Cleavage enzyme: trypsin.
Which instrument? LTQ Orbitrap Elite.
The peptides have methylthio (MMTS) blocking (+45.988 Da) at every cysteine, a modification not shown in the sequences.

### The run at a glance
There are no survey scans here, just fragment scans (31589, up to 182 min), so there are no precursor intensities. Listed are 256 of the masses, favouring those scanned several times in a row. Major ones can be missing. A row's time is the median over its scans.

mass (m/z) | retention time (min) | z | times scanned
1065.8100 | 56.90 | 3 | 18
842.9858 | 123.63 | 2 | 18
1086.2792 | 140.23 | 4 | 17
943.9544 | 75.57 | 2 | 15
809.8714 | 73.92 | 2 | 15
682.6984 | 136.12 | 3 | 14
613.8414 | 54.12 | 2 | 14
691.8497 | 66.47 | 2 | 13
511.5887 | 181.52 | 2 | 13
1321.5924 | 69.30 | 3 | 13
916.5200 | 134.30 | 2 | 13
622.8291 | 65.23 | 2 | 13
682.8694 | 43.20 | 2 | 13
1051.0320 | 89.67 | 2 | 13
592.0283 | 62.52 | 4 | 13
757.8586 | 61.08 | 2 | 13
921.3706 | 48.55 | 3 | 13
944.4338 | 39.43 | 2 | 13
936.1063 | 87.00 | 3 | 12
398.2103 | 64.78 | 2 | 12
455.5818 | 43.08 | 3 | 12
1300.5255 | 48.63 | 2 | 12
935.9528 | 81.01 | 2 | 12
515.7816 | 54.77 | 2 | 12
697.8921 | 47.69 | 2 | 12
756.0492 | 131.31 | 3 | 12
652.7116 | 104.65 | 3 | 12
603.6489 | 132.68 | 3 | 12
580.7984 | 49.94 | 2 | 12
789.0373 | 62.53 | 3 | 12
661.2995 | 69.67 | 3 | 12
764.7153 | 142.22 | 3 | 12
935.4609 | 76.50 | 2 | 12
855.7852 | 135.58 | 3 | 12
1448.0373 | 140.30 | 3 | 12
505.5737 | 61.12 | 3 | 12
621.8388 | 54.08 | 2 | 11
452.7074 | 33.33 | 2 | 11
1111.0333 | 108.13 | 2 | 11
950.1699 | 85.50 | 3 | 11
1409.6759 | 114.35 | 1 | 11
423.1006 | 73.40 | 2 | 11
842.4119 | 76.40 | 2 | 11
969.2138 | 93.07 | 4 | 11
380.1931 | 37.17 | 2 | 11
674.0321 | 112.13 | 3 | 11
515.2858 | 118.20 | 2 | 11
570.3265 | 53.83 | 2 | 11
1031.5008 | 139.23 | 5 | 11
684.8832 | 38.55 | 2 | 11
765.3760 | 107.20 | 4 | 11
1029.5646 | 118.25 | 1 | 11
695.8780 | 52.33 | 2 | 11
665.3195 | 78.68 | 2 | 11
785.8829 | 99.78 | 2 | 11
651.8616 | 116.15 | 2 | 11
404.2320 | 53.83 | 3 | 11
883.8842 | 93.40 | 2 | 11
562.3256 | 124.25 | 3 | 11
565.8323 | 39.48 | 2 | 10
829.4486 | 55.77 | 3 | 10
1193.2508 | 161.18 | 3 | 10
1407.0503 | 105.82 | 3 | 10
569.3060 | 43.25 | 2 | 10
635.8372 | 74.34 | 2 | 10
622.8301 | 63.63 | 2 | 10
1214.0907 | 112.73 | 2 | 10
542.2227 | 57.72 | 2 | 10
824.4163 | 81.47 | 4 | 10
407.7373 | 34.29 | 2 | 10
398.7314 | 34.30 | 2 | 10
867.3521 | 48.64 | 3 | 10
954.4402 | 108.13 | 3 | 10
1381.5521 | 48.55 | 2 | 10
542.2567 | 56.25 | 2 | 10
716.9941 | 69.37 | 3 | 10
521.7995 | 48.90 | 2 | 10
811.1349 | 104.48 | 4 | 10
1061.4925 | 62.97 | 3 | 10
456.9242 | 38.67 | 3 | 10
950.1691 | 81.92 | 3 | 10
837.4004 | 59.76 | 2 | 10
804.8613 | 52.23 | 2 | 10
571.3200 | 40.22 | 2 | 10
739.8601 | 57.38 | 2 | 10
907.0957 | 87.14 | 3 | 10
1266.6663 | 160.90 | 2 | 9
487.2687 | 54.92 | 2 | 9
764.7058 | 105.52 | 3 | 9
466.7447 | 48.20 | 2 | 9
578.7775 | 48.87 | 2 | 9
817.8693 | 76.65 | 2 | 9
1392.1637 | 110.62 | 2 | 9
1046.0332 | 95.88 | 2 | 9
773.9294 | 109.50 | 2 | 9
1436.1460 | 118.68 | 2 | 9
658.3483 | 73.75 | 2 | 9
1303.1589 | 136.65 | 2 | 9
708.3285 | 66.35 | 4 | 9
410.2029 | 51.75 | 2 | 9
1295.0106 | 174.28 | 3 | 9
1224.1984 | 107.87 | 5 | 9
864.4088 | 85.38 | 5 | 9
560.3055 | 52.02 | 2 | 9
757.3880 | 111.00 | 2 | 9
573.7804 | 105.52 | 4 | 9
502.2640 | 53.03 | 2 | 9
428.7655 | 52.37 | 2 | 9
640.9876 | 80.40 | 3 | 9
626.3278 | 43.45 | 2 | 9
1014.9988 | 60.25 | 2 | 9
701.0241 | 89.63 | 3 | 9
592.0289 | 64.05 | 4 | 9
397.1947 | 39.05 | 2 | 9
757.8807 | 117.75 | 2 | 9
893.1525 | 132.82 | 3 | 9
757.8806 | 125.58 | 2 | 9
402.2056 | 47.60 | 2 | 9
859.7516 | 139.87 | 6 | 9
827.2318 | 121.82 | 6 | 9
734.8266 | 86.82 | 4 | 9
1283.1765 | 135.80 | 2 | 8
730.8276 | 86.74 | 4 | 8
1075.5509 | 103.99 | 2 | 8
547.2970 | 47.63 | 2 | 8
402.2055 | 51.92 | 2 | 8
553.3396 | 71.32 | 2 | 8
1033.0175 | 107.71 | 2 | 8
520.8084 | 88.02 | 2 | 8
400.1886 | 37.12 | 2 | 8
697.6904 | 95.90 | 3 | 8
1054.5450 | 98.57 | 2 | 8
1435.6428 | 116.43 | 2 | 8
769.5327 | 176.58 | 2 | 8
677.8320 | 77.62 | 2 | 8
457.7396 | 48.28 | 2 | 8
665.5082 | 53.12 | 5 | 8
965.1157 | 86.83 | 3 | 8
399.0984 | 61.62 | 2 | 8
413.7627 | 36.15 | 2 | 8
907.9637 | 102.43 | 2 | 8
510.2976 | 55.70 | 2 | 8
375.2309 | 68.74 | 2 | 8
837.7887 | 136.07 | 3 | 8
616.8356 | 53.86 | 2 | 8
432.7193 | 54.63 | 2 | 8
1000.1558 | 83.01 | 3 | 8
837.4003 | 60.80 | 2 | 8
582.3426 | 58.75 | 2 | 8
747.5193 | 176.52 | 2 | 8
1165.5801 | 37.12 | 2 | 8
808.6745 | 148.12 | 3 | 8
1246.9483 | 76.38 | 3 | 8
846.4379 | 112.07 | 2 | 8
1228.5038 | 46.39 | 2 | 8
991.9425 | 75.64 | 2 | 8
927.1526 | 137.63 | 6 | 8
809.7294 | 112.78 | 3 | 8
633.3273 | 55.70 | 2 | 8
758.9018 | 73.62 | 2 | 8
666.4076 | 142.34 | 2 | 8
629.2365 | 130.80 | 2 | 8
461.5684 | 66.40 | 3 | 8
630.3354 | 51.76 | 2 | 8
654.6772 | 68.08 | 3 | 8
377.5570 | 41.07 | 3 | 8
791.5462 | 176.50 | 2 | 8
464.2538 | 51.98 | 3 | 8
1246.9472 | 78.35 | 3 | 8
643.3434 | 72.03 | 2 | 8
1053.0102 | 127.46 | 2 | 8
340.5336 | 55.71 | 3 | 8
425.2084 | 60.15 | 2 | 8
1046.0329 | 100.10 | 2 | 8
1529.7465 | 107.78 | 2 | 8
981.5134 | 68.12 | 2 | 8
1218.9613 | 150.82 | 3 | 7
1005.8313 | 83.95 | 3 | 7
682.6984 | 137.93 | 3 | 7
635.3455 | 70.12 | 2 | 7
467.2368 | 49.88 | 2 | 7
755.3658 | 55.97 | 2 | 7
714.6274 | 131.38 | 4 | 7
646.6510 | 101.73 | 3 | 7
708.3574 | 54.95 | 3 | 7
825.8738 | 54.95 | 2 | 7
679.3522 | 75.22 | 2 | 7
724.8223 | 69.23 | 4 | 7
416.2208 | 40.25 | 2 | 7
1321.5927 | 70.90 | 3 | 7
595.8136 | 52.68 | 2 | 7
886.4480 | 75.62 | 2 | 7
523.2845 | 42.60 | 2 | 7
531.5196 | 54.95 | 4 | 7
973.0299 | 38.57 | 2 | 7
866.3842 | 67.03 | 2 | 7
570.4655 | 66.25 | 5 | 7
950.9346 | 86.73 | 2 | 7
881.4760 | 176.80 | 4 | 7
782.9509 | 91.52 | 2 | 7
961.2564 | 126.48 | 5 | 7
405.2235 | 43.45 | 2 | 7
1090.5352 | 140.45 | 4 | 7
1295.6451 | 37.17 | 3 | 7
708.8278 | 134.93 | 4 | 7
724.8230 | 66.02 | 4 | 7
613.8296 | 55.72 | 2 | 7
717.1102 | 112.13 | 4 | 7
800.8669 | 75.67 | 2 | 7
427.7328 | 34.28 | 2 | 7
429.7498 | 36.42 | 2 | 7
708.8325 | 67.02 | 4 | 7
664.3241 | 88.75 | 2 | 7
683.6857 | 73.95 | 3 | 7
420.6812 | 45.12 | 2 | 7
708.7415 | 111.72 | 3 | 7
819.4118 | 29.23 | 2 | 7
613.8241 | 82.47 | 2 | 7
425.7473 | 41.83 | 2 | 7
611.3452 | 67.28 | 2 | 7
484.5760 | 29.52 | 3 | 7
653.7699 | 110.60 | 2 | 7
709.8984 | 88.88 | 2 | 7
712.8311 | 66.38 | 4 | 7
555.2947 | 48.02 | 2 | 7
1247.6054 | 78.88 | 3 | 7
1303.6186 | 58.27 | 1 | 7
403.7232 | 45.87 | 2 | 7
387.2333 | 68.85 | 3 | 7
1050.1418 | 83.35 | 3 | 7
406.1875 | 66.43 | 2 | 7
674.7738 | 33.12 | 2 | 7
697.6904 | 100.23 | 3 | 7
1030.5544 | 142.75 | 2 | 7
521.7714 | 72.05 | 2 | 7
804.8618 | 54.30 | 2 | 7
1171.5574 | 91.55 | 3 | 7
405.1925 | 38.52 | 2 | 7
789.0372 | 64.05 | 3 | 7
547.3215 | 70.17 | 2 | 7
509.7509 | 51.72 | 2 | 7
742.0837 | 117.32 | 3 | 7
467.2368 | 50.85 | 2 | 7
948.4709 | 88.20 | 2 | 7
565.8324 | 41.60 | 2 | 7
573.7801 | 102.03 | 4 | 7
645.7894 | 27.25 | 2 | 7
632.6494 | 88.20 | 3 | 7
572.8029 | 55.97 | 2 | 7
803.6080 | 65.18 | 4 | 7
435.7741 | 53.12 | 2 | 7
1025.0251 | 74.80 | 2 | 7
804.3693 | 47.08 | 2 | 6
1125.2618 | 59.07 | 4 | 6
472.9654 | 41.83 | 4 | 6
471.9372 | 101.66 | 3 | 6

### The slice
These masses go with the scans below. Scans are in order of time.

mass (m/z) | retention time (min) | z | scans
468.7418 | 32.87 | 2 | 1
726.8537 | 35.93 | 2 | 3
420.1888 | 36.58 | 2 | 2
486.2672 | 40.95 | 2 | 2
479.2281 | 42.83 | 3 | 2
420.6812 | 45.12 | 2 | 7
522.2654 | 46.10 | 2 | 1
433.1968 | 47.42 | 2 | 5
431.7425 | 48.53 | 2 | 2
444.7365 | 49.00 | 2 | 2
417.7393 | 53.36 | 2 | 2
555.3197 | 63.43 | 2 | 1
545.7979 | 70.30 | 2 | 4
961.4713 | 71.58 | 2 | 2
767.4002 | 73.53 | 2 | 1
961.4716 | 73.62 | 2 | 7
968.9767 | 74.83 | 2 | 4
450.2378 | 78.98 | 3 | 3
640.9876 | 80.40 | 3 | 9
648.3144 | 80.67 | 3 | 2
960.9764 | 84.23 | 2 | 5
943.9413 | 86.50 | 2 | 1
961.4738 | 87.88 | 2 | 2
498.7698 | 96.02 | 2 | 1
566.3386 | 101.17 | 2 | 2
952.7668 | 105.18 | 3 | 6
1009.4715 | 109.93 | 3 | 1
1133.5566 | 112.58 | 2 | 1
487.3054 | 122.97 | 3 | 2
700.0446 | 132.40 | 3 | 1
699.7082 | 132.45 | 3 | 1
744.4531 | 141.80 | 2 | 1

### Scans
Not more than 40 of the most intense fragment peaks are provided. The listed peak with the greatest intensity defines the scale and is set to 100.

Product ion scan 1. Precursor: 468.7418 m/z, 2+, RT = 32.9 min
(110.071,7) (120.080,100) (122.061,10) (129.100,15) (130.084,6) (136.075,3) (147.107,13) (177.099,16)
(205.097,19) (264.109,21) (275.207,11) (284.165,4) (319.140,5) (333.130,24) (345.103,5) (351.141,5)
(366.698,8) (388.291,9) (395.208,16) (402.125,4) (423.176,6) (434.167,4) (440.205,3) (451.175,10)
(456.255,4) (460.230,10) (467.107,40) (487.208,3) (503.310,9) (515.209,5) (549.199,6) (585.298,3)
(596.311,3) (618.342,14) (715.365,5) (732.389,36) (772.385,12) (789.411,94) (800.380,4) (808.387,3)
Fragment assignments: y2 +KK = 275.207, y3 +L = 388.291, y5 +DD = 618.342, y6 +N = 732.389, y6++ = 366.698, y7 +G = 789.411, y7++ = 395.208, b2 +FG = 205.097, b3 +N = 319.140, b4 +D = 434.167, b5 +D = 549.199, y1-NH3 = 130.084, y6-NH3 = 715.365, y7-NH3 = 772.385, a2 = 177.099, precursor-NH3++ = 460.230, int. NDD = 345.103, int. GNDD = 402.125, imm F = 120.080
Putative peptide: FGNDDLKK
Est. probability: 0.99

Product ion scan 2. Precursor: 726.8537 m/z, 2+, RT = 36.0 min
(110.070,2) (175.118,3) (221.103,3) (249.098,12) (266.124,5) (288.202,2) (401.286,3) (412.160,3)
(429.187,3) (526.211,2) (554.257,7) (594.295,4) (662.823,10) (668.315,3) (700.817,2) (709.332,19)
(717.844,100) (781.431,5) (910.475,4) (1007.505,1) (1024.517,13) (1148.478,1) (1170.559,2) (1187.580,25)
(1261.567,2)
Fragment assignments: y1 +R = 175.118, y2 +L = 288.202, y3 +L = 401.286, y6 +NHE = 781.431, y7 +E = 910.475, y8 +N = 1024.517, y9 +Y = 1187.580, y9++ = 594.295, y10++ +H = 662.823, b2 +QH = 266.124, b3 +Y = 429.187, y9-NH3 = 1170.559, b2-NH3 = 249.098, b3-NH3 = 412.160, b9-NH3 = 1148.478, b10-NH3 = 1261.567, precursor-H2O++ = 717.844, imm H = 110.070
Putative peptide: QHYNENHELLR
Est. probability: 0.99

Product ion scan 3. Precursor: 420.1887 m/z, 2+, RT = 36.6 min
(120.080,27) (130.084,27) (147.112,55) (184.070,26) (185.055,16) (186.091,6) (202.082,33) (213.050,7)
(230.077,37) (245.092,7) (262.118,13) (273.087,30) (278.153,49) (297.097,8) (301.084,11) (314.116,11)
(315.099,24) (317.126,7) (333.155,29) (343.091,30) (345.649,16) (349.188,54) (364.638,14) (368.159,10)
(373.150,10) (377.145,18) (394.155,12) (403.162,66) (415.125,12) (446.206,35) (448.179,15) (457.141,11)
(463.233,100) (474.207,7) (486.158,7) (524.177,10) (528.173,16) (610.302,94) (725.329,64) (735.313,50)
Fragment assignments: y1 +K = 147.112, y2 +M = 278.153, y3 +A = 349.188, y4 +N = 463.233, y5 +F = 610.302, y6 +D = 725.329, b2 +ND = 230.077, b3 +F = 377.145, y4-NH3 = 446.206, b2-NH3 = 213.050, a2 = 202.082, int. FN = 262.118, int. NAM = 317.126, int. FNA = 333.155, int. DFNA = 448.179, imm F = 120.080
Putative peptide: NDFNAMK
Est. probability: 0.99

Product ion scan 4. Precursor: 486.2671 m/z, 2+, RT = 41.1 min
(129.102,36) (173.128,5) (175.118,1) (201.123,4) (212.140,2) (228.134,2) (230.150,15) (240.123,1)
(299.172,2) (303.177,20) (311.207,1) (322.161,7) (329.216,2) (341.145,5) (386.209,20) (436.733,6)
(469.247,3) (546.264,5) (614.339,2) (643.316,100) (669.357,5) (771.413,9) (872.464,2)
Fragment assignments: y1 +R = 175.118, y2 +Q = 303.177, y5 +GAD = 546.264, y6 +P = 643.316, y6++ = 322.161, y7 +K = 771.413, y7++ = 386.209, y8 +T = 872.464, y8++ = 436.733, b2 +VT = 201.123, b3 +K = 329.216, b7 = 669.357, b3-H2O = 311.207, a2 = 173.128, int. TK-H2O = 212.140, int. TK = 230.150, int. PGAD = 341.145
Putative peptide: VTKPGADQR
Est. probability: 0.99

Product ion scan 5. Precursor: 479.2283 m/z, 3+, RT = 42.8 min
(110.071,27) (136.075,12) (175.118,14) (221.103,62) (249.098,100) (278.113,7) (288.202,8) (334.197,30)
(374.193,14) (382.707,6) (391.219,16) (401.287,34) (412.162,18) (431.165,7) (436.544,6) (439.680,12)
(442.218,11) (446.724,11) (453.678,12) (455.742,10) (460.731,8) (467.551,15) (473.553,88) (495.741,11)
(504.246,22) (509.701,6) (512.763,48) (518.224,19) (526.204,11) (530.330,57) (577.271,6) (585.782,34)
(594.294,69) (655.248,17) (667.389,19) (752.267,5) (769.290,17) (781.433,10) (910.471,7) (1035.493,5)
Compared with scan 2, this peptide measures about 17.03 Da lighter. Shared peaks include scan 2's y1, y2, y3, y6, y7 and y9++. Moved by the same mass: scan 2's b2 to 249.098, b3 to 412.162.
Fragment assignments: y1 +R = 175.118, y2 +L = 288.202, y3 +L = 401.287, y4 +E = 530.330, y5 +H = 667.389, y5++ = 334.197, y6 +N = 781.433, y6++ = 391.219, y7 +E = 910.471, y7++ = 455.742, y8++ +N = 512.763, y9++ +Y = 594.294, y10+++ +H = 442.218, b2 +(-17.03)-QH = 249.098, b3 +Y = 412.162, b4 +N = 526.204, b5 +E = 655.248, b6 +N = 769.290, b7++ +H = 453.678, y6-NH3++ = 382.707, y8-NH3++ = 504.246, y9-NH3++ = 585.782, b6-NH3 = 752.267, a2 = 221.103, precursor-NH3+++ = 473.553, int. YN = 278.113, imm H = 110.071, imm Y = 136.075
Putative peptide: (-17.03)-QHYNENHELLR
Est. probability: 0.99

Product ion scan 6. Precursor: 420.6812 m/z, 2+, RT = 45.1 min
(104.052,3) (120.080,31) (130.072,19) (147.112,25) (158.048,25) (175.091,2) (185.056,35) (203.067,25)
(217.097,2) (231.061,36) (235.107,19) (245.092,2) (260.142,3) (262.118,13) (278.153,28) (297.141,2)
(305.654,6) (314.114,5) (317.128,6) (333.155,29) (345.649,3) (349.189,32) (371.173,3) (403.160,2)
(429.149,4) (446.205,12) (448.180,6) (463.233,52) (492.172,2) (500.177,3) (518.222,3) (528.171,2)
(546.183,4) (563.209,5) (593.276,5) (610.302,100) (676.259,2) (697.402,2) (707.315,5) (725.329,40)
Relative to scan 3, the neutral mass is about 0.99 Da heavier. The peaks in common include scan 3's y1, y2, y3, y4, y5 and y6. Shifted by that mass: that scan's b2 to 231.061.
Fragment assignments: y1 +K = 147.112, y2 +M = 278.153, y3 +A = 349.189, y4 +N = 463.233, y5 +F = 610.302, y5++ = 305.654, y6 +D = 725.329, b2 +N(+0.98)D = 231.061, b4 +FN = 492.172, b5 +A = 563.209, y2-H2O = 260.142, y4-NH3 = 446.205, y5-NH3 = 593.276, y5-NH3++ = 297.141, y6-H2O = 707.315, b5-NH3 = 546.183, a2 = 203.067, int. FN = 262.118, int. NAM = 317.128, int. FNA = 333.155, int. DFNA = 448.180, imm M = 104.052, imm F = 120.080
Putative peptide: N(+0.98)DFNAMK
Est. probability: 0.99

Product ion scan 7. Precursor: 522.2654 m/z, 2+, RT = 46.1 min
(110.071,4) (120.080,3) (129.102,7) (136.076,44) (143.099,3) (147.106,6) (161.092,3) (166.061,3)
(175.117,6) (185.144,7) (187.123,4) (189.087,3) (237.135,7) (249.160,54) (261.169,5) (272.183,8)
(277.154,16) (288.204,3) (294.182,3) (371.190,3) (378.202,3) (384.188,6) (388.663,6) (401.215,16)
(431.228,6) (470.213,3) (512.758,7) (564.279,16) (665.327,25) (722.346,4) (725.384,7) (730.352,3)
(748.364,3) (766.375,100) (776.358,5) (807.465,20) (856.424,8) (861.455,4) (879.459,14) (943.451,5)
Fragment assignments: y1 +R = 175.117, y3 +PE = 401.215, y4 +Y = 564.279, y5 +T = 665.327, y6 +T = 766.375, y7 +L = 879.459, b2 +YL = 277.154, b3 +T = 378.202, y3-NH3 = 384.188, y6-H2O = 748.364, y7-H2O = 861.455, y7-H2O++ = 431.228, a2 = 249.160, precursor-H2O++ = 512.758, imm Y = 136.076
Putative peptide: YLTTYPER picked at isotope +1
Est. probability: 0.99

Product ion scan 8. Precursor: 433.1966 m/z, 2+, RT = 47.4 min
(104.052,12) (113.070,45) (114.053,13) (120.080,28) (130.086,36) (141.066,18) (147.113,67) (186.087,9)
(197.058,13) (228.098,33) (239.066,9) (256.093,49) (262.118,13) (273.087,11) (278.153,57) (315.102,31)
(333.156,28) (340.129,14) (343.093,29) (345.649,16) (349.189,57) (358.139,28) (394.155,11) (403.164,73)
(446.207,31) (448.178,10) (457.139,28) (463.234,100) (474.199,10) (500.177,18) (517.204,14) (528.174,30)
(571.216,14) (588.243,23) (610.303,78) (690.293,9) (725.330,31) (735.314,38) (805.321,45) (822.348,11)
Against scan 3, this peptide measures about 26.02 Da heavier. Shared peaks include that scan's y1, y2, y3, y4, y5 and y6. Shifted by that mass: that scan's b2 to 256.093, b3 to 403.164.
Fragment assignments: y1 +K = 147.113, y2 +M = 278.153, y3 +A = 349.189, y4 +N = 463.234, y5 +F = 610.303, y6 +D = 725.330, b1 +(+26.02)-N = 141.066, b2 +D = 256.093, b3 +F = 403.164, b4 +N = 517.204, b5 +A = 588.243, y1-NH3 = 130.086, y4-NH3 = 446.207, b2-NH3 = 239.066, b4-NH3 = 500.177, b5-NH3 = 571.216, a1 = 113.070, a2 = 228.098, int. NA = 186.087, int. FN = 262.118, int. FNA = 333.156, imm M = 104.052, imm F = 120.080
Putative peptide: (+26.02)-NDFNAMK
Est. probability: 0.85

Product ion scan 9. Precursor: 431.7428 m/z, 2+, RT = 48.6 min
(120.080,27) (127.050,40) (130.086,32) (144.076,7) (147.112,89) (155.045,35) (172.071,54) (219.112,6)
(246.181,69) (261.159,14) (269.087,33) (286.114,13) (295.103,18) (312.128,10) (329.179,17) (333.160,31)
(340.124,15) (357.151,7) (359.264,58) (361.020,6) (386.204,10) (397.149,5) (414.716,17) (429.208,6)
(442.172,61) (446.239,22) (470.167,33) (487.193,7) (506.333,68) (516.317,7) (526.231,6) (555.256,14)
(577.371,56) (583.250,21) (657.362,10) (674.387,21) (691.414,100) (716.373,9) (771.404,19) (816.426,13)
Fragment assignments: y1 +K = 147.112, y2 +V = 246.181, y3 +L = 359.264, y4 +F = 506.333, y5 +A = 577.371, y6 +N = 691.414, b2 +GN = 172.071, b3 +N = 286.114, b4 +A = 357.151, b7 +FLV = 716.373, y1-NH3 = 130.086, y6-NH3 = 674.387, b2-NH3 = 155.045, b3-NH3 = 269.087, b4-NH3 = 340.124, b5-NH3 = 487.193, a2 = 144.076, int. AF = 219.112, int. FL = 261.159, int. NAFL = 446.239, imm F = 120.080
Putative peptide: GNNAFLVK
Est. probability: 0.99

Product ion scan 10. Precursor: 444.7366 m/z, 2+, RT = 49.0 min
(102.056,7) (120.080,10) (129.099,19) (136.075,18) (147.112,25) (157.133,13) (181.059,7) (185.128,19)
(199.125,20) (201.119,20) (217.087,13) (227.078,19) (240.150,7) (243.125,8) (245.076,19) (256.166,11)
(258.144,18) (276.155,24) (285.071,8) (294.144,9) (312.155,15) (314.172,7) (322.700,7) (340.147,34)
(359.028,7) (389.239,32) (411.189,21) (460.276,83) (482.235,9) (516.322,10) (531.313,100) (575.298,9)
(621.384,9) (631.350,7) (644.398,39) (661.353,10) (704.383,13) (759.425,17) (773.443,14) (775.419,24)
Fragment assignments: y1 +K = 147.112, y2 +E = 276.155, y3 +L = 389.239, y4 +A = 460.276, y5 +A = 531.313, y6 +L = 644.398, y6++ = 322.700, y7 +D = 759.425, b2 +ED = 245.076, y2-H2O = 258.144, b3-H2O = 340.147, b4-H2O = 411.189, a1 = 102.056, int. LA-CO = 157.133, int. LA = 185.128, int. LAA = 256.166, int. ALE = 314.172
Putative peptide: EDLAALEK
Est. probability: 0.99

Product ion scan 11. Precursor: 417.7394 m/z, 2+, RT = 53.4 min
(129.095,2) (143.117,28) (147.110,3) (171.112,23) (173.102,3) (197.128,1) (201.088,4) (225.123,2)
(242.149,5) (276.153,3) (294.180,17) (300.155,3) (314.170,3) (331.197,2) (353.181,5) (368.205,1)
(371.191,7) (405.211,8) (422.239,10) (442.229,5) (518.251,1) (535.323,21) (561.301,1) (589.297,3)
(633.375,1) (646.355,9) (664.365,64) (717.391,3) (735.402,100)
Fragment assignments: y1 +K = 147.110, y2 +F = 294.180, y3 +Q = 422.239, y4 +L = 535.323, y5 +E = 664.365, y6 +A = 735.402, y6++ = 368.205, b2 +VA = 171.112, b3 +E = 300.155, y3-NH3 = 405.211, y5-H2O = 646.355, y6-H2O = 717.391, a2 = 143.117, int. AE = 201.088, int. LQ = 242.149, int. AEL = 314.170, int. ELQ-H2O = 353.181, int. ELQ = 371.191, int. AELQ = 442.229
Putative peptide: VAELQFK
Est. probability: 0.99

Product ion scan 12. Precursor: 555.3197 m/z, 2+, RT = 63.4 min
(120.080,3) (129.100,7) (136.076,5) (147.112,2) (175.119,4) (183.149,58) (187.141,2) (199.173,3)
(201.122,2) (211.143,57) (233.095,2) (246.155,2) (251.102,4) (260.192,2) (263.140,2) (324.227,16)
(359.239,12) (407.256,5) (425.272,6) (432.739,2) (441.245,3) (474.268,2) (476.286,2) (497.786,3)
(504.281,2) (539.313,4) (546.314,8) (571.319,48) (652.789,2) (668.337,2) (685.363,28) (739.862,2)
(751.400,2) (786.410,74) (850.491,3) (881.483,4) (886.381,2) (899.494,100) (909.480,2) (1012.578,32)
Fragment assignments: y1 +R = 175.119, y2 +A = 246.155, y3 +L = 359.239, y4 +D = 474.268, y5 +P = 571.319, y6 +N = 685.363, y7 +T = 786.410, y8 +L = 899.494, y9 +L = 1012.578, b2 +PL = 211.143, b3 +L = 324.227, b4 +T = 425.272, b5 +N = 539.313, b7 +PD = 751.400, y6-NH3 = 668.337, y8-H2O = 881.483, y8-H2O++ = 441.245, y9-H2O++ = 497.786, a2 = 183.149, precursor-H2O++ = 546.314
Putative peptide: PLLTNPDLAR
Est. probability: 0.99

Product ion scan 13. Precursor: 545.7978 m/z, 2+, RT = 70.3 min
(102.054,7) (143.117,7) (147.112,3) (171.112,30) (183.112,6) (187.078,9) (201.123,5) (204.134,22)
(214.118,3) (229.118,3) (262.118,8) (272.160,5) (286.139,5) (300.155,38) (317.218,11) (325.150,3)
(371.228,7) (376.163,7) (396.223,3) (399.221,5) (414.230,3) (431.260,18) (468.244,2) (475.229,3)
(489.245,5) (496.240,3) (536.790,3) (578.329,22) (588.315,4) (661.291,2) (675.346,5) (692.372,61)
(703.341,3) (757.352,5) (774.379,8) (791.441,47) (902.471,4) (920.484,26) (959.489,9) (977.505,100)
Fragment assignments: y1 +K = 147.112, y2 +G = 204.134, y3 +I = 317.218, y4 +N = 431.260, y5 +F = 578.329, y6 +N = 692.372, y7 +V = 791.441, y7++ = 396.223, y8 +E = 920.484, y9 +G = 977.505, b2 +LG = 171.112, b3 +E = 300.155, b4 +V = 399.221, b7 +NFN = 774.379, y4-NH3 = 414.230, y6-NH3 = 675.346, y8-H2O = 902.471, y9-H2O = 959.489, b5-NH3 = 496.240, b7-NH3 = 757.352, a2 = 143.117, a3 = 272.160, a4 = 371.228, precursor-H2O++ = 536.790, int. EV-CO = 201.123, int. VN = 214.118, int. EV = 229.118, int. NF = 262.118, int. GEV = 286.139, int. NFN = 376.163, int. VNFN = 475.229, int. NFNI = 489.245, imm E = 102.054
Putative peptide: LGEVNFNIGK
Est. probability: 0.99

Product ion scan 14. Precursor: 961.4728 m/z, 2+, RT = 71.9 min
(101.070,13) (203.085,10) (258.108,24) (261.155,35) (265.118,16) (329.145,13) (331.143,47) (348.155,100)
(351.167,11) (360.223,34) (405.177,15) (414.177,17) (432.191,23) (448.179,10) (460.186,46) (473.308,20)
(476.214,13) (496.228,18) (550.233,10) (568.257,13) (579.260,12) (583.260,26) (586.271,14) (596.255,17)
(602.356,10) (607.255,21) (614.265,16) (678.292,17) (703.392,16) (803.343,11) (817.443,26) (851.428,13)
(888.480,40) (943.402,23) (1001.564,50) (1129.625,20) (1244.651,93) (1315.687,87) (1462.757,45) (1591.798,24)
Fragment assignments: y2 +NK = 261.155, y3 +V = 360.223, y4 +I = 473.308, y5 +E = 602.356, y7 +NT = 817.443, y8 +A = 888.480, y9 +L = 1001.564, y10 +Q = 1129.625, y11 +N(+0.98) = 1244.651, y12 +A = 1315.687, y13 +F = 1462.757, y14 +E = 1591.798, b2 +MA = 203.085, b3 +Q = 331.143, b4 +E = 460.186, b5 +F = 607.255, b6 +A = 678.292, y15-H2O++ = 851.428, a4 = 432.191, a5 = 579.260, int. QE = 258.108, int. AQE = 329.145, int. EFA = 348.155, int. QEF = 405.177, int. AQEF = 476.214, imm Q = 101.070
Putative peptide: MAQEFAN(+0.98)QLANTEIVNK
Est. probability: 0.95

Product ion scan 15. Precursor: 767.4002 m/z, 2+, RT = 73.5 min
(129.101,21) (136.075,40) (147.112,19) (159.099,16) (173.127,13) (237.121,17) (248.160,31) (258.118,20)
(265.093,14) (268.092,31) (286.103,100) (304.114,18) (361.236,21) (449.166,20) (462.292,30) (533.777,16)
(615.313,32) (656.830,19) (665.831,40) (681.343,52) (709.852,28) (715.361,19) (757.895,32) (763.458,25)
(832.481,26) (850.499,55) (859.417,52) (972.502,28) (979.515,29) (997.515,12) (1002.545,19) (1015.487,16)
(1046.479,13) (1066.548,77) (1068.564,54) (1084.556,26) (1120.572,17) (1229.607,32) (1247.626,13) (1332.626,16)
Fragment assignments: y1 +K = 147.112, y6 = 715.361, y8 +GS = 859.417, y9 +I = 972.502, y1-H2O = 129.101
Putative peptide: IGPGSFIGSPEDVQK picked at isotope +3
Est. probability: 0.85

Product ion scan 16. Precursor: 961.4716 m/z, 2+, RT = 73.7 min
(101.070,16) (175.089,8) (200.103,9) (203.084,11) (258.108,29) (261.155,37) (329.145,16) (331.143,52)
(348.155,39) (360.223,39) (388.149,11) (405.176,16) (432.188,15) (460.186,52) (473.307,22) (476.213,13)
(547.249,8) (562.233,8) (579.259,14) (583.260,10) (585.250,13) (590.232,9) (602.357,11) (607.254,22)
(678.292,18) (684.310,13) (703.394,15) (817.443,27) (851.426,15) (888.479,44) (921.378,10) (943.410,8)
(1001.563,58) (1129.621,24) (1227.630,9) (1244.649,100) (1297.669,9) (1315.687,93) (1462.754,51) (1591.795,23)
Same precursor as scan 14, but 2 min later. Recurring here: scan 14's y7, y8, y9, y10, y11, y12, y13 and y14.
Fragment assignments: y2 +NK = 261.155, y3 +V = 360.223, y4 +I = 473.307, y6 +TE = 703.394, y7 +N = 817.443, y8 +A = 888.479, y9 +L = 1001.563, y10 +Q = 1129.621, y11 +N(+0.98) = 1244.649, y12 +A = 1315.687, y13 +F = 1462.754, y14 +E = 1591.795, b2 +MA = 203.084, b3 +Q = 331.143, b4 +E = 460.186, b5 +F = 607.254, b6 +A = 678.292, b8 +N(+0.98)Q = 921.378, y11-NH3 = 1227.630, y12-H2O = 1297.669, y15-H2O++ = 851.426, b5-NH3 = 590.232, a2 = 175.089, a4 = 432.188, a5 = 579.259, int. AQ = 200.103, int. QE = 258.108, int. AQE = 329.145, int. EFA = 348.155, int. QEF = 405.176, int. AQEF = 476.213, imm Q = 101.070
Putative peptide: MAQEFAN(+0.98)QLANTEIVNK
Est. probability: 0.95

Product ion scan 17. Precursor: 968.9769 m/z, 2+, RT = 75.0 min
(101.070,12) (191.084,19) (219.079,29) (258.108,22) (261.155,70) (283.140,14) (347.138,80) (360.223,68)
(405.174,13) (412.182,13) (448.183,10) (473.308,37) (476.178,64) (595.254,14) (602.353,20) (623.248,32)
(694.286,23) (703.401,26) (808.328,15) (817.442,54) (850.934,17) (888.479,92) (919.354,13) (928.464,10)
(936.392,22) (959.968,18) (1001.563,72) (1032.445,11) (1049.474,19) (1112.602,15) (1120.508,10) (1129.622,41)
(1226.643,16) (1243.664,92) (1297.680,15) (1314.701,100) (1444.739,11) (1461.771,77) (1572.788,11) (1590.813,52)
Relative to scan 14, this peptide measures about 15.01 Da heavier. The peaks in common include that scan's y2, y3, y4, y5, y7, y8, y9 and y10.
Fragment assignments: y2 +NK = 261.155, y3 +V = 360.223, y4 +I = 473.308, y5 +E = 602.353, y6 +T = 703.401, y7 +N = 817.442, y8 +A = 888.479, y9 +L = 1001.563, y10 +Q = 1129.622, y11 +N = 1243.664, y12 +A = 1314.701, y13 +F = 1461.771, y14 +E = 1590.813, b2 +M(+15.99)A = 219.079, b3 +Q = 347.138, b4 +E = 476.178, b5 +F = 623.248, b6 +A = 694.286, b7 +N = 808.328, b8 +Q = 936.392, b9 +L = 1049.474, b10 +A = 1120.508, y10-NH3 = 1112.602, y11-NH3 = 1226.643, y12-NH3 = 1297.680, y13-NH3 = 1444.739, y14-H2O = 1572.788, y15-H2O++ = 850.934, b3-CH4SO = 283.140, b4-CH4SO = 412.182, b8-NH3 = 919.354, b9-NH3 = 1032.445, a2 = 191.084, a4 = 448.183, a5 = 595.254, precursor-H2O++ = 959.968, int. QE = 258.108, int. QEF = 405.174, imm Q = 101.070
Putative peptide: M(+15.99)AQEFANQLANTEIVNK
Est. probability: 0.99

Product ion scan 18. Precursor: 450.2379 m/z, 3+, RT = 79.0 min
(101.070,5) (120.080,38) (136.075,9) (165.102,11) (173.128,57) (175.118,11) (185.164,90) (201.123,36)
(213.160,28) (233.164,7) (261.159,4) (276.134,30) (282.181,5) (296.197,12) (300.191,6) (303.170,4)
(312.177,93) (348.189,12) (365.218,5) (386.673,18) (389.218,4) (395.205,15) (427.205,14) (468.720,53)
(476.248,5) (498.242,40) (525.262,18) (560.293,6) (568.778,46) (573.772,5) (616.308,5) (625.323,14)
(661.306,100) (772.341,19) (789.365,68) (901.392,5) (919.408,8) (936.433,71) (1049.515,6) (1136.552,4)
Fragment assignments: y1 +R = 175.118, y2 +H = 312.177, y3 +D = 427.205, y4 +A = 498.242, y5 +Y = 661.306, y6 +Q = 789.365, y7 +F = 936.433, y7++ = 468.720, y8 +L = 1049.515, y8++ = 525.262, y9 +S = 1136.552, y9++ = 568.778, y10++ +L = 625.323, b2 +VL = 213.160, b3 +S = 300.191, y6-NH3 = 772.341, y6-NH3++ = 386.673, y7-NH3 = 919.408, b3-H2O = 282.181, a2 = 185.164, int. LS-CO = 173.128, int. LS = 201.123, int. LF-CO = 233.164, int. LF = 261.159, int. FQ = 276.134, int. SLF = 348.189, int. LFQ = 389.218, int. SLFQ = 476.248, imm Q = 101.070, imm F = 120.080, imm Y = 136.075
Putative peptide: VLSLFQYADHR
Est. probability: 0.99

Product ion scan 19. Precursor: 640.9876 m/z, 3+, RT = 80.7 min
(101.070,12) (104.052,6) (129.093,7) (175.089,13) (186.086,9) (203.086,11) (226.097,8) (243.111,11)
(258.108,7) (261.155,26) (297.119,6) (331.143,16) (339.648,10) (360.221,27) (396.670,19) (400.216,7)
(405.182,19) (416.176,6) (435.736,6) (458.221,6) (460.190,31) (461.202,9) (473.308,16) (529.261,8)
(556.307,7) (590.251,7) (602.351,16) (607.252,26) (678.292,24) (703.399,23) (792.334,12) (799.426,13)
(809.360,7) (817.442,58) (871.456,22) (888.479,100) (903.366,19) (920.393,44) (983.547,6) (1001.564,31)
Compared with scan 16, this peptide measures about 0.99 Da lighter. The peaks in common include that scan's b6, y2, y3, y4, y6, y7, y8 and y9. Shifted by that mass: that scan's b8 to 920.393.
Fragment assignments: y2 +NK = 261.155, y3 +V = 360.221, y4 +I = 473.308, y5 +E = 602.351, y6 +T = 703.399, y7 +N = 817.442, y8 +A = 888.479, y9 +L = 1001.564, b2 +MA = 203.086, b3 +Q = 331.143, b4 +E = 460.190, b5 +F = 607.252, b6 +A = 678.292, b7 +N = 792.334, b8 +Q = 920.393, y7-H2O = 799.426, y7-H2O++ = 400.216, y8-NH3 = 871.456, y8-H2O++ = 435.736, y9-H2O = 983.547, y10-H2O++ = 556.307, b8-NH3 = 903.366, a2 = 175.089, int. AN = 186.086, int. NQ = 243.111, int. QE = 258.108, int. ANTE = 416.176, imm Q = 101.070, imm M = 104.052
Putative peptide: MAQEFANQLANTEIVNK
Est. probability: 0.99

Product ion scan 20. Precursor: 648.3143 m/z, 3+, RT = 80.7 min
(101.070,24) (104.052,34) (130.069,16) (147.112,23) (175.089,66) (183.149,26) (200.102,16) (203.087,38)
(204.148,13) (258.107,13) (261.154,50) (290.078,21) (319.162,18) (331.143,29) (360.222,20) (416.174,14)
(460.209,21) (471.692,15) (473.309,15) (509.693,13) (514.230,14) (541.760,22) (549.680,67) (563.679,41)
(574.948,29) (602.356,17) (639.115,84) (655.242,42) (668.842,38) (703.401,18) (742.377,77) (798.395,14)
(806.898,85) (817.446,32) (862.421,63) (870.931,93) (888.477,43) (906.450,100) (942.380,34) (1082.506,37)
Fragment assignments: nothing assigned
Putative peptide: no reliable match

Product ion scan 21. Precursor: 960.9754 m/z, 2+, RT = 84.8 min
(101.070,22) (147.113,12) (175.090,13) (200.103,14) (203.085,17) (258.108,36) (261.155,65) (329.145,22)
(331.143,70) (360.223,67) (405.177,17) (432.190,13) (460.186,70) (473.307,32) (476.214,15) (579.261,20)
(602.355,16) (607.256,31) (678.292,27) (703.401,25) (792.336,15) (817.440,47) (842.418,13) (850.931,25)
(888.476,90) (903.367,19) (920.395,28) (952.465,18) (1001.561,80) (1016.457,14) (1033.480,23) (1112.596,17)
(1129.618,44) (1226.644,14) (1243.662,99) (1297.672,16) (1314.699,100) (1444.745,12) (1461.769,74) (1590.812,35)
Same neutral mass as scan 19, at another charge, but 4 min later. The peaks in common include scan 19's y2, y3, y4, y5, y6, y7, y8 and y9.
Fragment assignments: y1 +K = 147.113, y2 +N = 261.155, y3 +V = 360.223, y4 +I = 473.307, y5 +E = 602.355, y6 +T = 703.401, y7 +N = 817.440, y8 +A = 888.476, y9 +L = 1001.561, y10 +Q = 1129.618, y11 +N = 1243.662, y12 +A = 1314.699, y13 +F = 1461.769, y14 +E = 1590.812, b2 +MA = 203.085, b3 +Q = 331.143, b4 +E = 460.186, b5 +F = 607.256, b6 +A = 678.292, b7 +N = 792.336, b8 +Q = 920.395, b9 +L = 1033.480, y10-NH3 = 1112.596, y11-NH3 = 1226.644, y12-NH3 = 1297.672, y13-NH3 = 1444.745, y15-H2O++ = 850.931, b8-NH3 = 903.367, b9-NH3 = 1016.457, a2 = 175.090, a4 = 432.190, a5 = 579.261, precursor-NH3++ = 952.465, int. AQ = 200.103, int. QE = 258.108, int. AQE = 329.145, int. QEF = 405.177, int. AQEF = 476.214, imm Q = 101.070
Putative peptide: MAQEFANQLANTEIVNK
Est. probability: 0.99

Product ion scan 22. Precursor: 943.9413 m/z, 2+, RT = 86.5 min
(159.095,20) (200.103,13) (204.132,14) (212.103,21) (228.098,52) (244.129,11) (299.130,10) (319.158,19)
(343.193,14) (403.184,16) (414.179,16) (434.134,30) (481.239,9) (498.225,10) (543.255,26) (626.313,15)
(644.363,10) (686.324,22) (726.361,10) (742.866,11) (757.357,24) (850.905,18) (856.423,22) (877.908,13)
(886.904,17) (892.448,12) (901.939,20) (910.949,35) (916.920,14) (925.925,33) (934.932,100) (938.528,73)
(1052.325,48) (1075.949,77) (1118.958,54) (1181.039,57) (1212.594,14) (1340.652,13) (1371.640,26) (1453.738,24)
Fragment assignments: y5 = 626.313, y6 +M = 757.357, y7 +V = 856.423, y10 +DQI = 1212.594, y11 +Q = 1340.652, y12 +I = 1453.738, b2 +NP = 212.103, y2-NH3 = 244.129
Putative peptide: NPACIQDQIVMTTYNK picked at isotope +2
Est. probability: 0.90

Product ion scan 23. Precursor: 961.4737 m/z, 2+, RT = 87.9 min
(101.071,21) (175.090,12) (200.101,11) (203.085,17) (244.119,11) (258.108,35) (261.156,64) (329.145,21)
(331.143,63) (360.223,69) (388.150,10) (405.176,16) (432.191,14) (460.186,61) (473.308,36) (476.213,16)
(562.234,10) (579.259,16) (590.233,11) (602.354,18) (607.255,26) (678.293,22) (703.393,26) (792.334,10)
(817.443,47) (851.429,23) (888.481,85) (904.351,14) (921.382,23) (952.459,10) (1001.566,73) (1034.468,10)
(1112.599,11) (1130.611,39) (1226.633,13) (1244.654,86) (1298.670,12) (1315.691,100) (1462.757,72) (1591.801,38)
Same precursor as scan 14, but 16 min later. A modification may sit on another residue here, which would move the fragments between the two sites. Shared peaks include scan 14's y5, y7, y8, y9, y11, y12, y13 and y14.
Fragment assignments: y2 +NK = 261.156, y3 +V = 360.223, y4 +I = 473.308, y5 +E = 602.354, y6 +T = 703.393, y7 +N = 817.443, y8 +A = 888.481, y9 +L = 1001.566, y10 +Q(+0.98) = 1130.611, y11 +N = 1244.654, y12 +A = 1315.691, y13 +F = 1462.757, y14 +E = 1591.801, b2 +MA = 203.085, b3 +Q = 331.143, b4 +E = 460.186, b5 +F = 607.255, b6 +A = 678.293, b7 +N = 792.334, b8 +Q(+0.98) = 921.382, b9 +L = 1034.468, y10-H2O = 1112.599, y11-H2O = 1226.633, y12-NH3 = 1298.670, y15-H2O++ = 851.429, b5-NH3 = 590.233, b8-NH3 = 904.351, a2 = 175.090, a4 = 432.191, a5 = 579.259, precursor-H2O++ = 952.459, int. QE = 258.108, int. AQE = 329.145, int. QEF = 405.176, int. AQEF = 476.213, imm Q = 101.071
Putative peptide: MAQEFANQ(+0.98)LANTEIVNK
Est. probability: 0.98

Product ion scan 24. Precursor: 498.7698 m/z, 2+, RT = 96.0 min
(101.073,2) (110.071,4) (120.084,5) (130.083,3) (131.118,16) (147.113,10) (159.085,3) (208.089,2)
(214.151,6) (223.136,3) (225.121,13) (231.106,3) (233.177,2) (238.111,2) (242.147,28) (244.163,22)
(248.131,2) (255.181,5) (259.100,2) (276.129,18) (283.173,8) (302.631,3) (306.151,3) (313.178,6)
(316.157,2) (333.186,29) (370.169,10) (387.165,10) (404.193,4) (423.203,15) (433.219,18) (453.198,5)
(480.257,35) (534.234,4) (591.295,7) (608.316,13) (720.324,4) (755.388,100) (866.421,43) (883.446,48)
Fragment assignments: y1 +K = 147.113, y2 +W = 333.186, y3 +F = 480.257, y4 +Q = 608.316, y5 +F = 755.388, y6 +Q = 883.446, b2 +IQ = 242.147, y4-NH3 = 591.295, y6-NH3 = 866.421, b2-NH3 = 225.121, a2 = 214.151, int. QFQ = 404.193, int. FQF = 423.203
Putative peptide: IQFQFWK
Est. probability: 0.99

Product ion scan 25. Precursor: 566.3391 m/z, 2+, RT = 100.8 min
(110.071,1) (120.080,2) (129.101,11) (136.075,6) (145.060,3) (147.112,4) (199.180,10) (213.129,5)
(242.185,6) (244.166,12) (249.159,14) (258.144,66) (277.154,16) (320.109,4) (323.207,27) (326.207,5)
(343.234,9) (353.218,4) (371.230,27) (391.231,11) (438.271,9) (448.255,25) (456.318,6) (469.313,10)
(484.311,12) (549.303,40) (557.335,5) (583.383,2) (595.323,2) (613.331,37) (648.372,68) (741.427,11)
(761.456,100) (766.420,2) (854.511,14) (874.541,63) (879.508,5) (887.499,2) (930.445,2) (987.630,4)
Fragment assignments: y1 +K = 147.112, y3 +PF = 391.231, y4 +G = 448.255, y5 +T = 549.303, y6 +V = 648.372, y7 +L = 761.456, y8 +L = 874.541, y9 +L = 987.630, b2 +SG = 145.060, b3 +L = 258.144, b4 +L = 371.230, b5 +L = 484.311, b6 +V = 583.383, y1-H2O = 129.101, y2-NH3 = 277.154, b4-H2O = 353.218, a4 = 343.234, a5 = 456.318, precursor-H2O++ = 557.335, imm F = 120.080
Putative peptide: SGLLLVTGPFK
Est. probability: 0.90

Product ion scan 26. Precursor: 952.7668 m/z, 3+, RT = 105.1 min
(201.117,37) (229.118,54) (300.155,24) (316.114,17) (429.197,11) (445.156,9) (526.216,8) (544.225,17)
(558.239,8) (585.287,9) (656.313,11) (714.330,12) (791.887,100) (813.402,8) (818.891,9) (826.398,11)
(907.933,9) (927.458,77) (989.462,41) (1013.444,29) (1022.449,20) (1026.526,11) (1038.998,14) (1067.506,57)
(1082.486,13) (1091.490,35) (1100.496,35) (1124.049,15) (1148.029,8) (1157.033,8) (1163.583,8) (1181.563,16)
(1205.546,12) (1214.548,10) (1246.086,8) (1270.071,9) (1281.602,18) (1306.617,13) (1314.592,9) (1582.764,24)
Fragment assignments: nothing assigned
Putative peptide: none found

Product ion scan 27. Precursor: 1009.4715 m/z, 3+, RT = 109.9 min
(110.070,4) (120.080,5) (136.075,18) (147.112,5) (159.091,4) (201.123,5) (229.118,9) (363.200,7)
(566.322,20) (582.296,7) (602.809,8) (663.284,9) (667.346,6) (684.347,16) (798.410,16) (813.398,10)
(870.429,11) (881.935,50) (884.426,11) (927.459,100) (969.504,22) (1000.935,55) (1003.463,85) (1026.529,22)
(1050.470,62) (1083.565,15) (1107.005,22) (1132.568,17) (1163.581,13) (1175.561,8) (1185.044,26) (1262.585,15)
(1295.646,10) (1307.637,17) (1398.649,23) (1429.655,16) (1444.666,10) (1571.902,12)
Fragment assignments: y1 +K = 147.112, y7 = 667.346, y9 +PY = 927.459, y10 +V = 1026.529, y11 +H = 1163.581, y11++ = 582.296, y13 +GS = 1307.637, b7 = 813.398, b8 +G = 870.429, b9 +V = 969.504, b10 +Y = 1132.568, b11 +Y = 1295.646, b17++ = 1000.935, b18++ +V = 1050.470, b2-NH3++ = 120.080, precursor-H2O+++ = 1003.463, int. VE-CO = 201.123, int. VE = 229.118, imm H = 110.070, imm Y = 136.075
Putative peptide: RVEAEDLGVYYCFQGSHVPYTFGGGTK
Est. probability: 0.90

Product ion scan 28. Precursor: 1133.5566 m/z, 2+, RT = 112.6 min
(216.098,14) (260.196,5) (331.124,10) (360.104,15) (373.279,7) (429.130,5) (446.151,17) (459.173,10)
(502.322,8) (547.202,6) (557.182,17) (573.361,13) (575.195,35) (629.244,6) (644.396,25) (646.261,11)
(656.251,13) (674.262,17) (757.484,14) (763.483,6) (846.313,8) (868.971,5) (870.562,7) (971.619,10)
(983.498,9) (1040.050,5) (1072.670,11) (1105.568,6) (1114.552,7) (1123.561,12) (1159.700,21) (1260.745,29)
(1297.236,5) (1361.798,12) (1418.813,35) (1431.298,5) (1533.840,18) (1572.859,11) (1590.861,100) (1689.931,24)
Fragment assignments: y2 +LK = 260.196, y3 +L = 373.279, y4 +E = 502.322, y5 +A = 573.361, y6 +A = 644.396, y7 +L = 757.484, y8 +L = 870.562, y9 +T = 971.619, y10 +T = 1072.670, y11 +S = 1159.700, y12 +T = 1260.745, y13 +T = 1361.798, y14 +G = 1418.813, y15 +D = 1533.840, y16 +G = 1590.861, y17 +V = 1689.931, b2 +SQ = 216.098, b3 +D = 331.124, b4 +D = 446.151, b5 +E = 575.195, b6 +V = 674.262, b8 +GD = 846.313, y16-H2O = 1572.859, b4-NH3 = 429.130, b5-H2O = 557.182, b6-H2O = 656.251, a5 = 547.202, precursor-H2O++ = 1123.561, int. DDE = 360.104, int. DDEV = 459.173
Putative peptide: SQDDEVGDGTTSTTLLAAELLK picked at isotope +2
Est. probability: 0.90

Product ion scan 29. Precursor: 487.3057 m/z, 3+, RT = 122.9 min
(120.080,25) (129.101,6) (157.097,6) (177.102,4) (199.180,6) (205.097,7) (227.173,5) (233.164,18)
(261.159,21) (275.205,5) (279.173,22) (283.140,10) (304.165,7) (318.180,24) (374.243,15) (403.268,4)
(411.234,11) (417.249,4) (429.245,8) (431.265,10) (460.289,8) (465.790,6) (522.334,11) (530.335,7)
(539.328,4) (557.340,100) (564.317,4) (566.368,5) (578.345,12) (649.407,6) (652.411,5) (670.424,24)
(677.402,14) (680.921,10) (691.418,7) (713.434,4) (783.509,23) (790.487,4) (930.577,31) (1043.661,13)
Fragment assignments: y2 +KK = 275.205, y3 +Q = 403.268, y4 +G = 460.289, y5 +P = 557.340, y5++ = 279.173, y6 +L = 670.424, y7 +L = 783.509, y8 +F = 930.577, y8++ = 465.790, y9 +L = 1043.661, y9++ = 522.334, y11++ +FL = 652.411, y12++ +G = 680.921, b2 +VG = 157.097, b3 +F = 304.165, b4 +L = 417.249, b5 +L = 530.335, b6 +F = 677.402, b7 +L = 790.487, a2 = 129.101, a6 = 649.407, int. GF-CO = 177.102, int. GF = 205.097, int. FL-CO = 233.164, int. FL = 261.159, int. PGQ = 283.140, int. GFL = 318.180, int. FLL = 374.243, int. PGQK = 411.234, int. GFLL = 431.265, imm F = 120.080
Putative peptide: VGFLLFLLPGQKK
Est. probability: 0.99

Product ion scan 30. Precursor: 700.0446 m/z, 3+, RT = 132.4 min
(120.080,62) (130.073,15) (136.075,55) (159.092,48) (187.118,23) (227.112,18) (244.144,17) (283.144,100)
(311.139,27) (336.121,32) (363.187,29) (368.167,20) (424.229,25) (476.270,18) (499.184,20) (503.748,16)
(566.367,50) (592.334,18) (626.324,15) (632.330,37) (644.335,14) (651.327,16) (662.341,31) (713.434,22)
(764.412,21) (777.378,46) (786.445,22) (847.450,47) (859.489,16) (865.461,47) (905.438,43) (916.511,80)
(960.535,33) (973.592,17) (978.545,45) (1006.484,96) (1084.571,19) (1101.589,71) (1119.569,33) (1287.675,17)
Fragment assignments: y3 +TDK = 363.187, y4 +L = 476.270, y6 +DW = 777.378, y7 +Q = 905.438, y8 +T = 1006.484, y8++ = 503.748, y9 +L = 1119.569, b6 = 651.327, b7 +I = 764.412, b8 +T = 865.461, b9 +L = 978.545, y5-H2O = 644.335, b8-H2O = 847.450, b8-H2O++ = 424.229, b9-H2O = 960.535, imm W = 159.092
Putative peptide: IAPHTMITLLTQDWLTDK picked at isotope +1
Est. probability: 0.90

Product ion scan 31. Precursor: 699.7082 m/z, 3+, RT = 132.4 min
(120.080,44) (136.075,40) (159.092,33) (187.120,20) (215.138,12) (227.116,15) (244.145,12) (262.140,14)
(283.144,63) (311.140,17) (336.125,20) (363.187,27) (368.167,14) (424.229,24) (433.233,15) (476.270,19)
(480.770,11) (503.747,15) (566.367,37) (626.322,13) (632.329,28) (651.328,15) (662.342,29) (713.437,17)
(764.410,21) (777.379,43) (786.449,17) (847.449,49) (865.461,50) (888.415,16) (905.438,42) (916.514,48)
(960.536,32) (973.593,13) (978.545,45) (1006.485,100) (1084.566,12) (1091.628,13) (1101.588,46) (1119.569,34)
Fragment assignments: y2 +DK = 262.140, y3 +T = 363.187, y4 +L = 476.270, y6 +DW = 777.379, y7 +Q = 905.438, y8 +T = 1006.485, y8++ = 503.747, y9 +L = 1119.569, b6 = 651.328, b7 +I = 764.410, b8 +T = 865.461, b8++ = 433.233, b9 +L = 978.545, b10 +L = 1091.628, y7-NH3 = 888.415, b8-H2O = 847.449, b8-H2O++ = 424.229, b9-H2O = 960.536, b9-H2O++ = 480.770, int. IT = 215.138, imm W = 159.092
Putative peptide: IAPHTMITLLTQDWLTDK
Est. probability: 0.99

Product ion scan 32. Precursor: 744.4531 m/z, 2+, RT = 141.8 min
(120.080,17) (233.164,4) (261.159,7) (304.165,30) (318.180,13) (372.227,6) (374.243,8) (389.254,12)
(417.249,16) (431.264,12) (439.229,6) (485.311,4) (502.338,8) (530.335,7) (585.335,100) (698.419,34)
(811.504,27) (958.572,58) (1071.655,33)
Relative to scan 29, this peptide measures about 28.00 Da heavier. Recurring here: that scan's b3, b4 and b5. Moved by the same mass: that scan's y3 to 431.264, y5 to 585.335, y6 to 698.419, y7 to 811.504, y8 to 958.572.
Fragment assignments: y3 +QK(+27.99)K = 431.264, y5 +PG = 585.335, y6 +L = 698.419, y7 +L = 811.504, y8 +F = 958.572, y9 +L = 1071.655, b3 +VGF = 304.165, b4 +L = 417.249, b5 +L = 530.335, a4 = 389.254, a5 = 502.338, int. FL-CO = 233.164, int. FL = 261.159, int. GFL = 318.180, int. FLL = 374.243, int. PGQK(+27.99) = 439.229, imm F = 120.080
Putative peptide: VGFLLFLLPGQK(+27.99)K
Est. probability: 0.85

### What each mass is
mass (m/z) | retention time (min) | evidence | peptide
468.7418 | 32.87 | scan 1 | FGNDDLKK
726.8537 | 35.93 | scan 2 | QHYNENHELLR
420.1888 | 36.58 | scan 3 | NDFNAMK
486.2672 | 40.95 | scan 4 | VTKPGADQR
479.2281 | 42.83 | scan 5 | (-17.03)-QHYNENHELLR
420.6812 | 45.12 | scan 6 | N(+0.98)DFNAMK
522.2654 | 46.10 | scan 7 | YLTTYPER picked at isotope +1
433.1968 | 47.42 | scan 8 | (+26.02)-NDFNAMK
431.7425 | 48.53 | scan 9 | GNNAFLVK
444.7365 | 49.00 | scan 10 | EDLAALEK
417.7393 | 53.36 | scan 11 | VAELQFK
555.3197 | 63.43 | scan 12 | PLLTNPDLAR
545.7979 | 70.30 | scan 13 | LGEVNFNIGK
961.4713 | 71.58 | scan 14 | MAQEFAN(+0.98)QLANTEIVNK
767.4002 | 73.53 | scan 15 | IGPGSFIGSPEDVQK picked at isotope +3
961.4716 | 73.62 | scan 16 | MAQEFAN(+0.98)QLANTEIVNK
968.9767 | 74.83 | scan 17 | M(+15.99)AQEFANQLANTEIVNK
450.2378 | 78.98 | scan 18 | VLSLFQYADHR
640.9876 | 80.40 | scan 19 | MAQEFANQLANTEIVNK
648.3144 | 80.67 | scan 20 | no label
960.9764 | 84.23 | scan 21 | MAQEFANQLANTEIVNK
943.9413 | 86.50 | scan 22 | NPACIQDQIVMTTYNK picked at isotope +2
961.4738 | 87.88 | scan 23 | MAQEFANQ(+0.98)LANTEIVNK
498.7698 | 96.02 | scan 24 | IQFQFWK
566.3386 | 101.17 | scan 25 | SGLLLVTGPFK
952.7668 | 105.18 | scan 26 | no label
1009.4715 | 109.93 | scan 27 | RVEAEDLGVYYCFQGSHVPYTFGGGTK
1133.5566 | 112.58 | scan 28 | SQDDEVGDGTTSTTLLAAELLK picked at isotope +2
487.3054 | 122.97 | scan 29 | VGFLLFLLPGQKK
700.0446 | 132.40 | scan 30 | IAPHTMITLLTQDWLTDK picked at isotope +1
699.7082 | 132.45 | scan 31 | IAPHTMITLLTQDWLTDK
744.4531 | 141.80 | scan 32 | VGFLLFLLPGQK(+27.99)K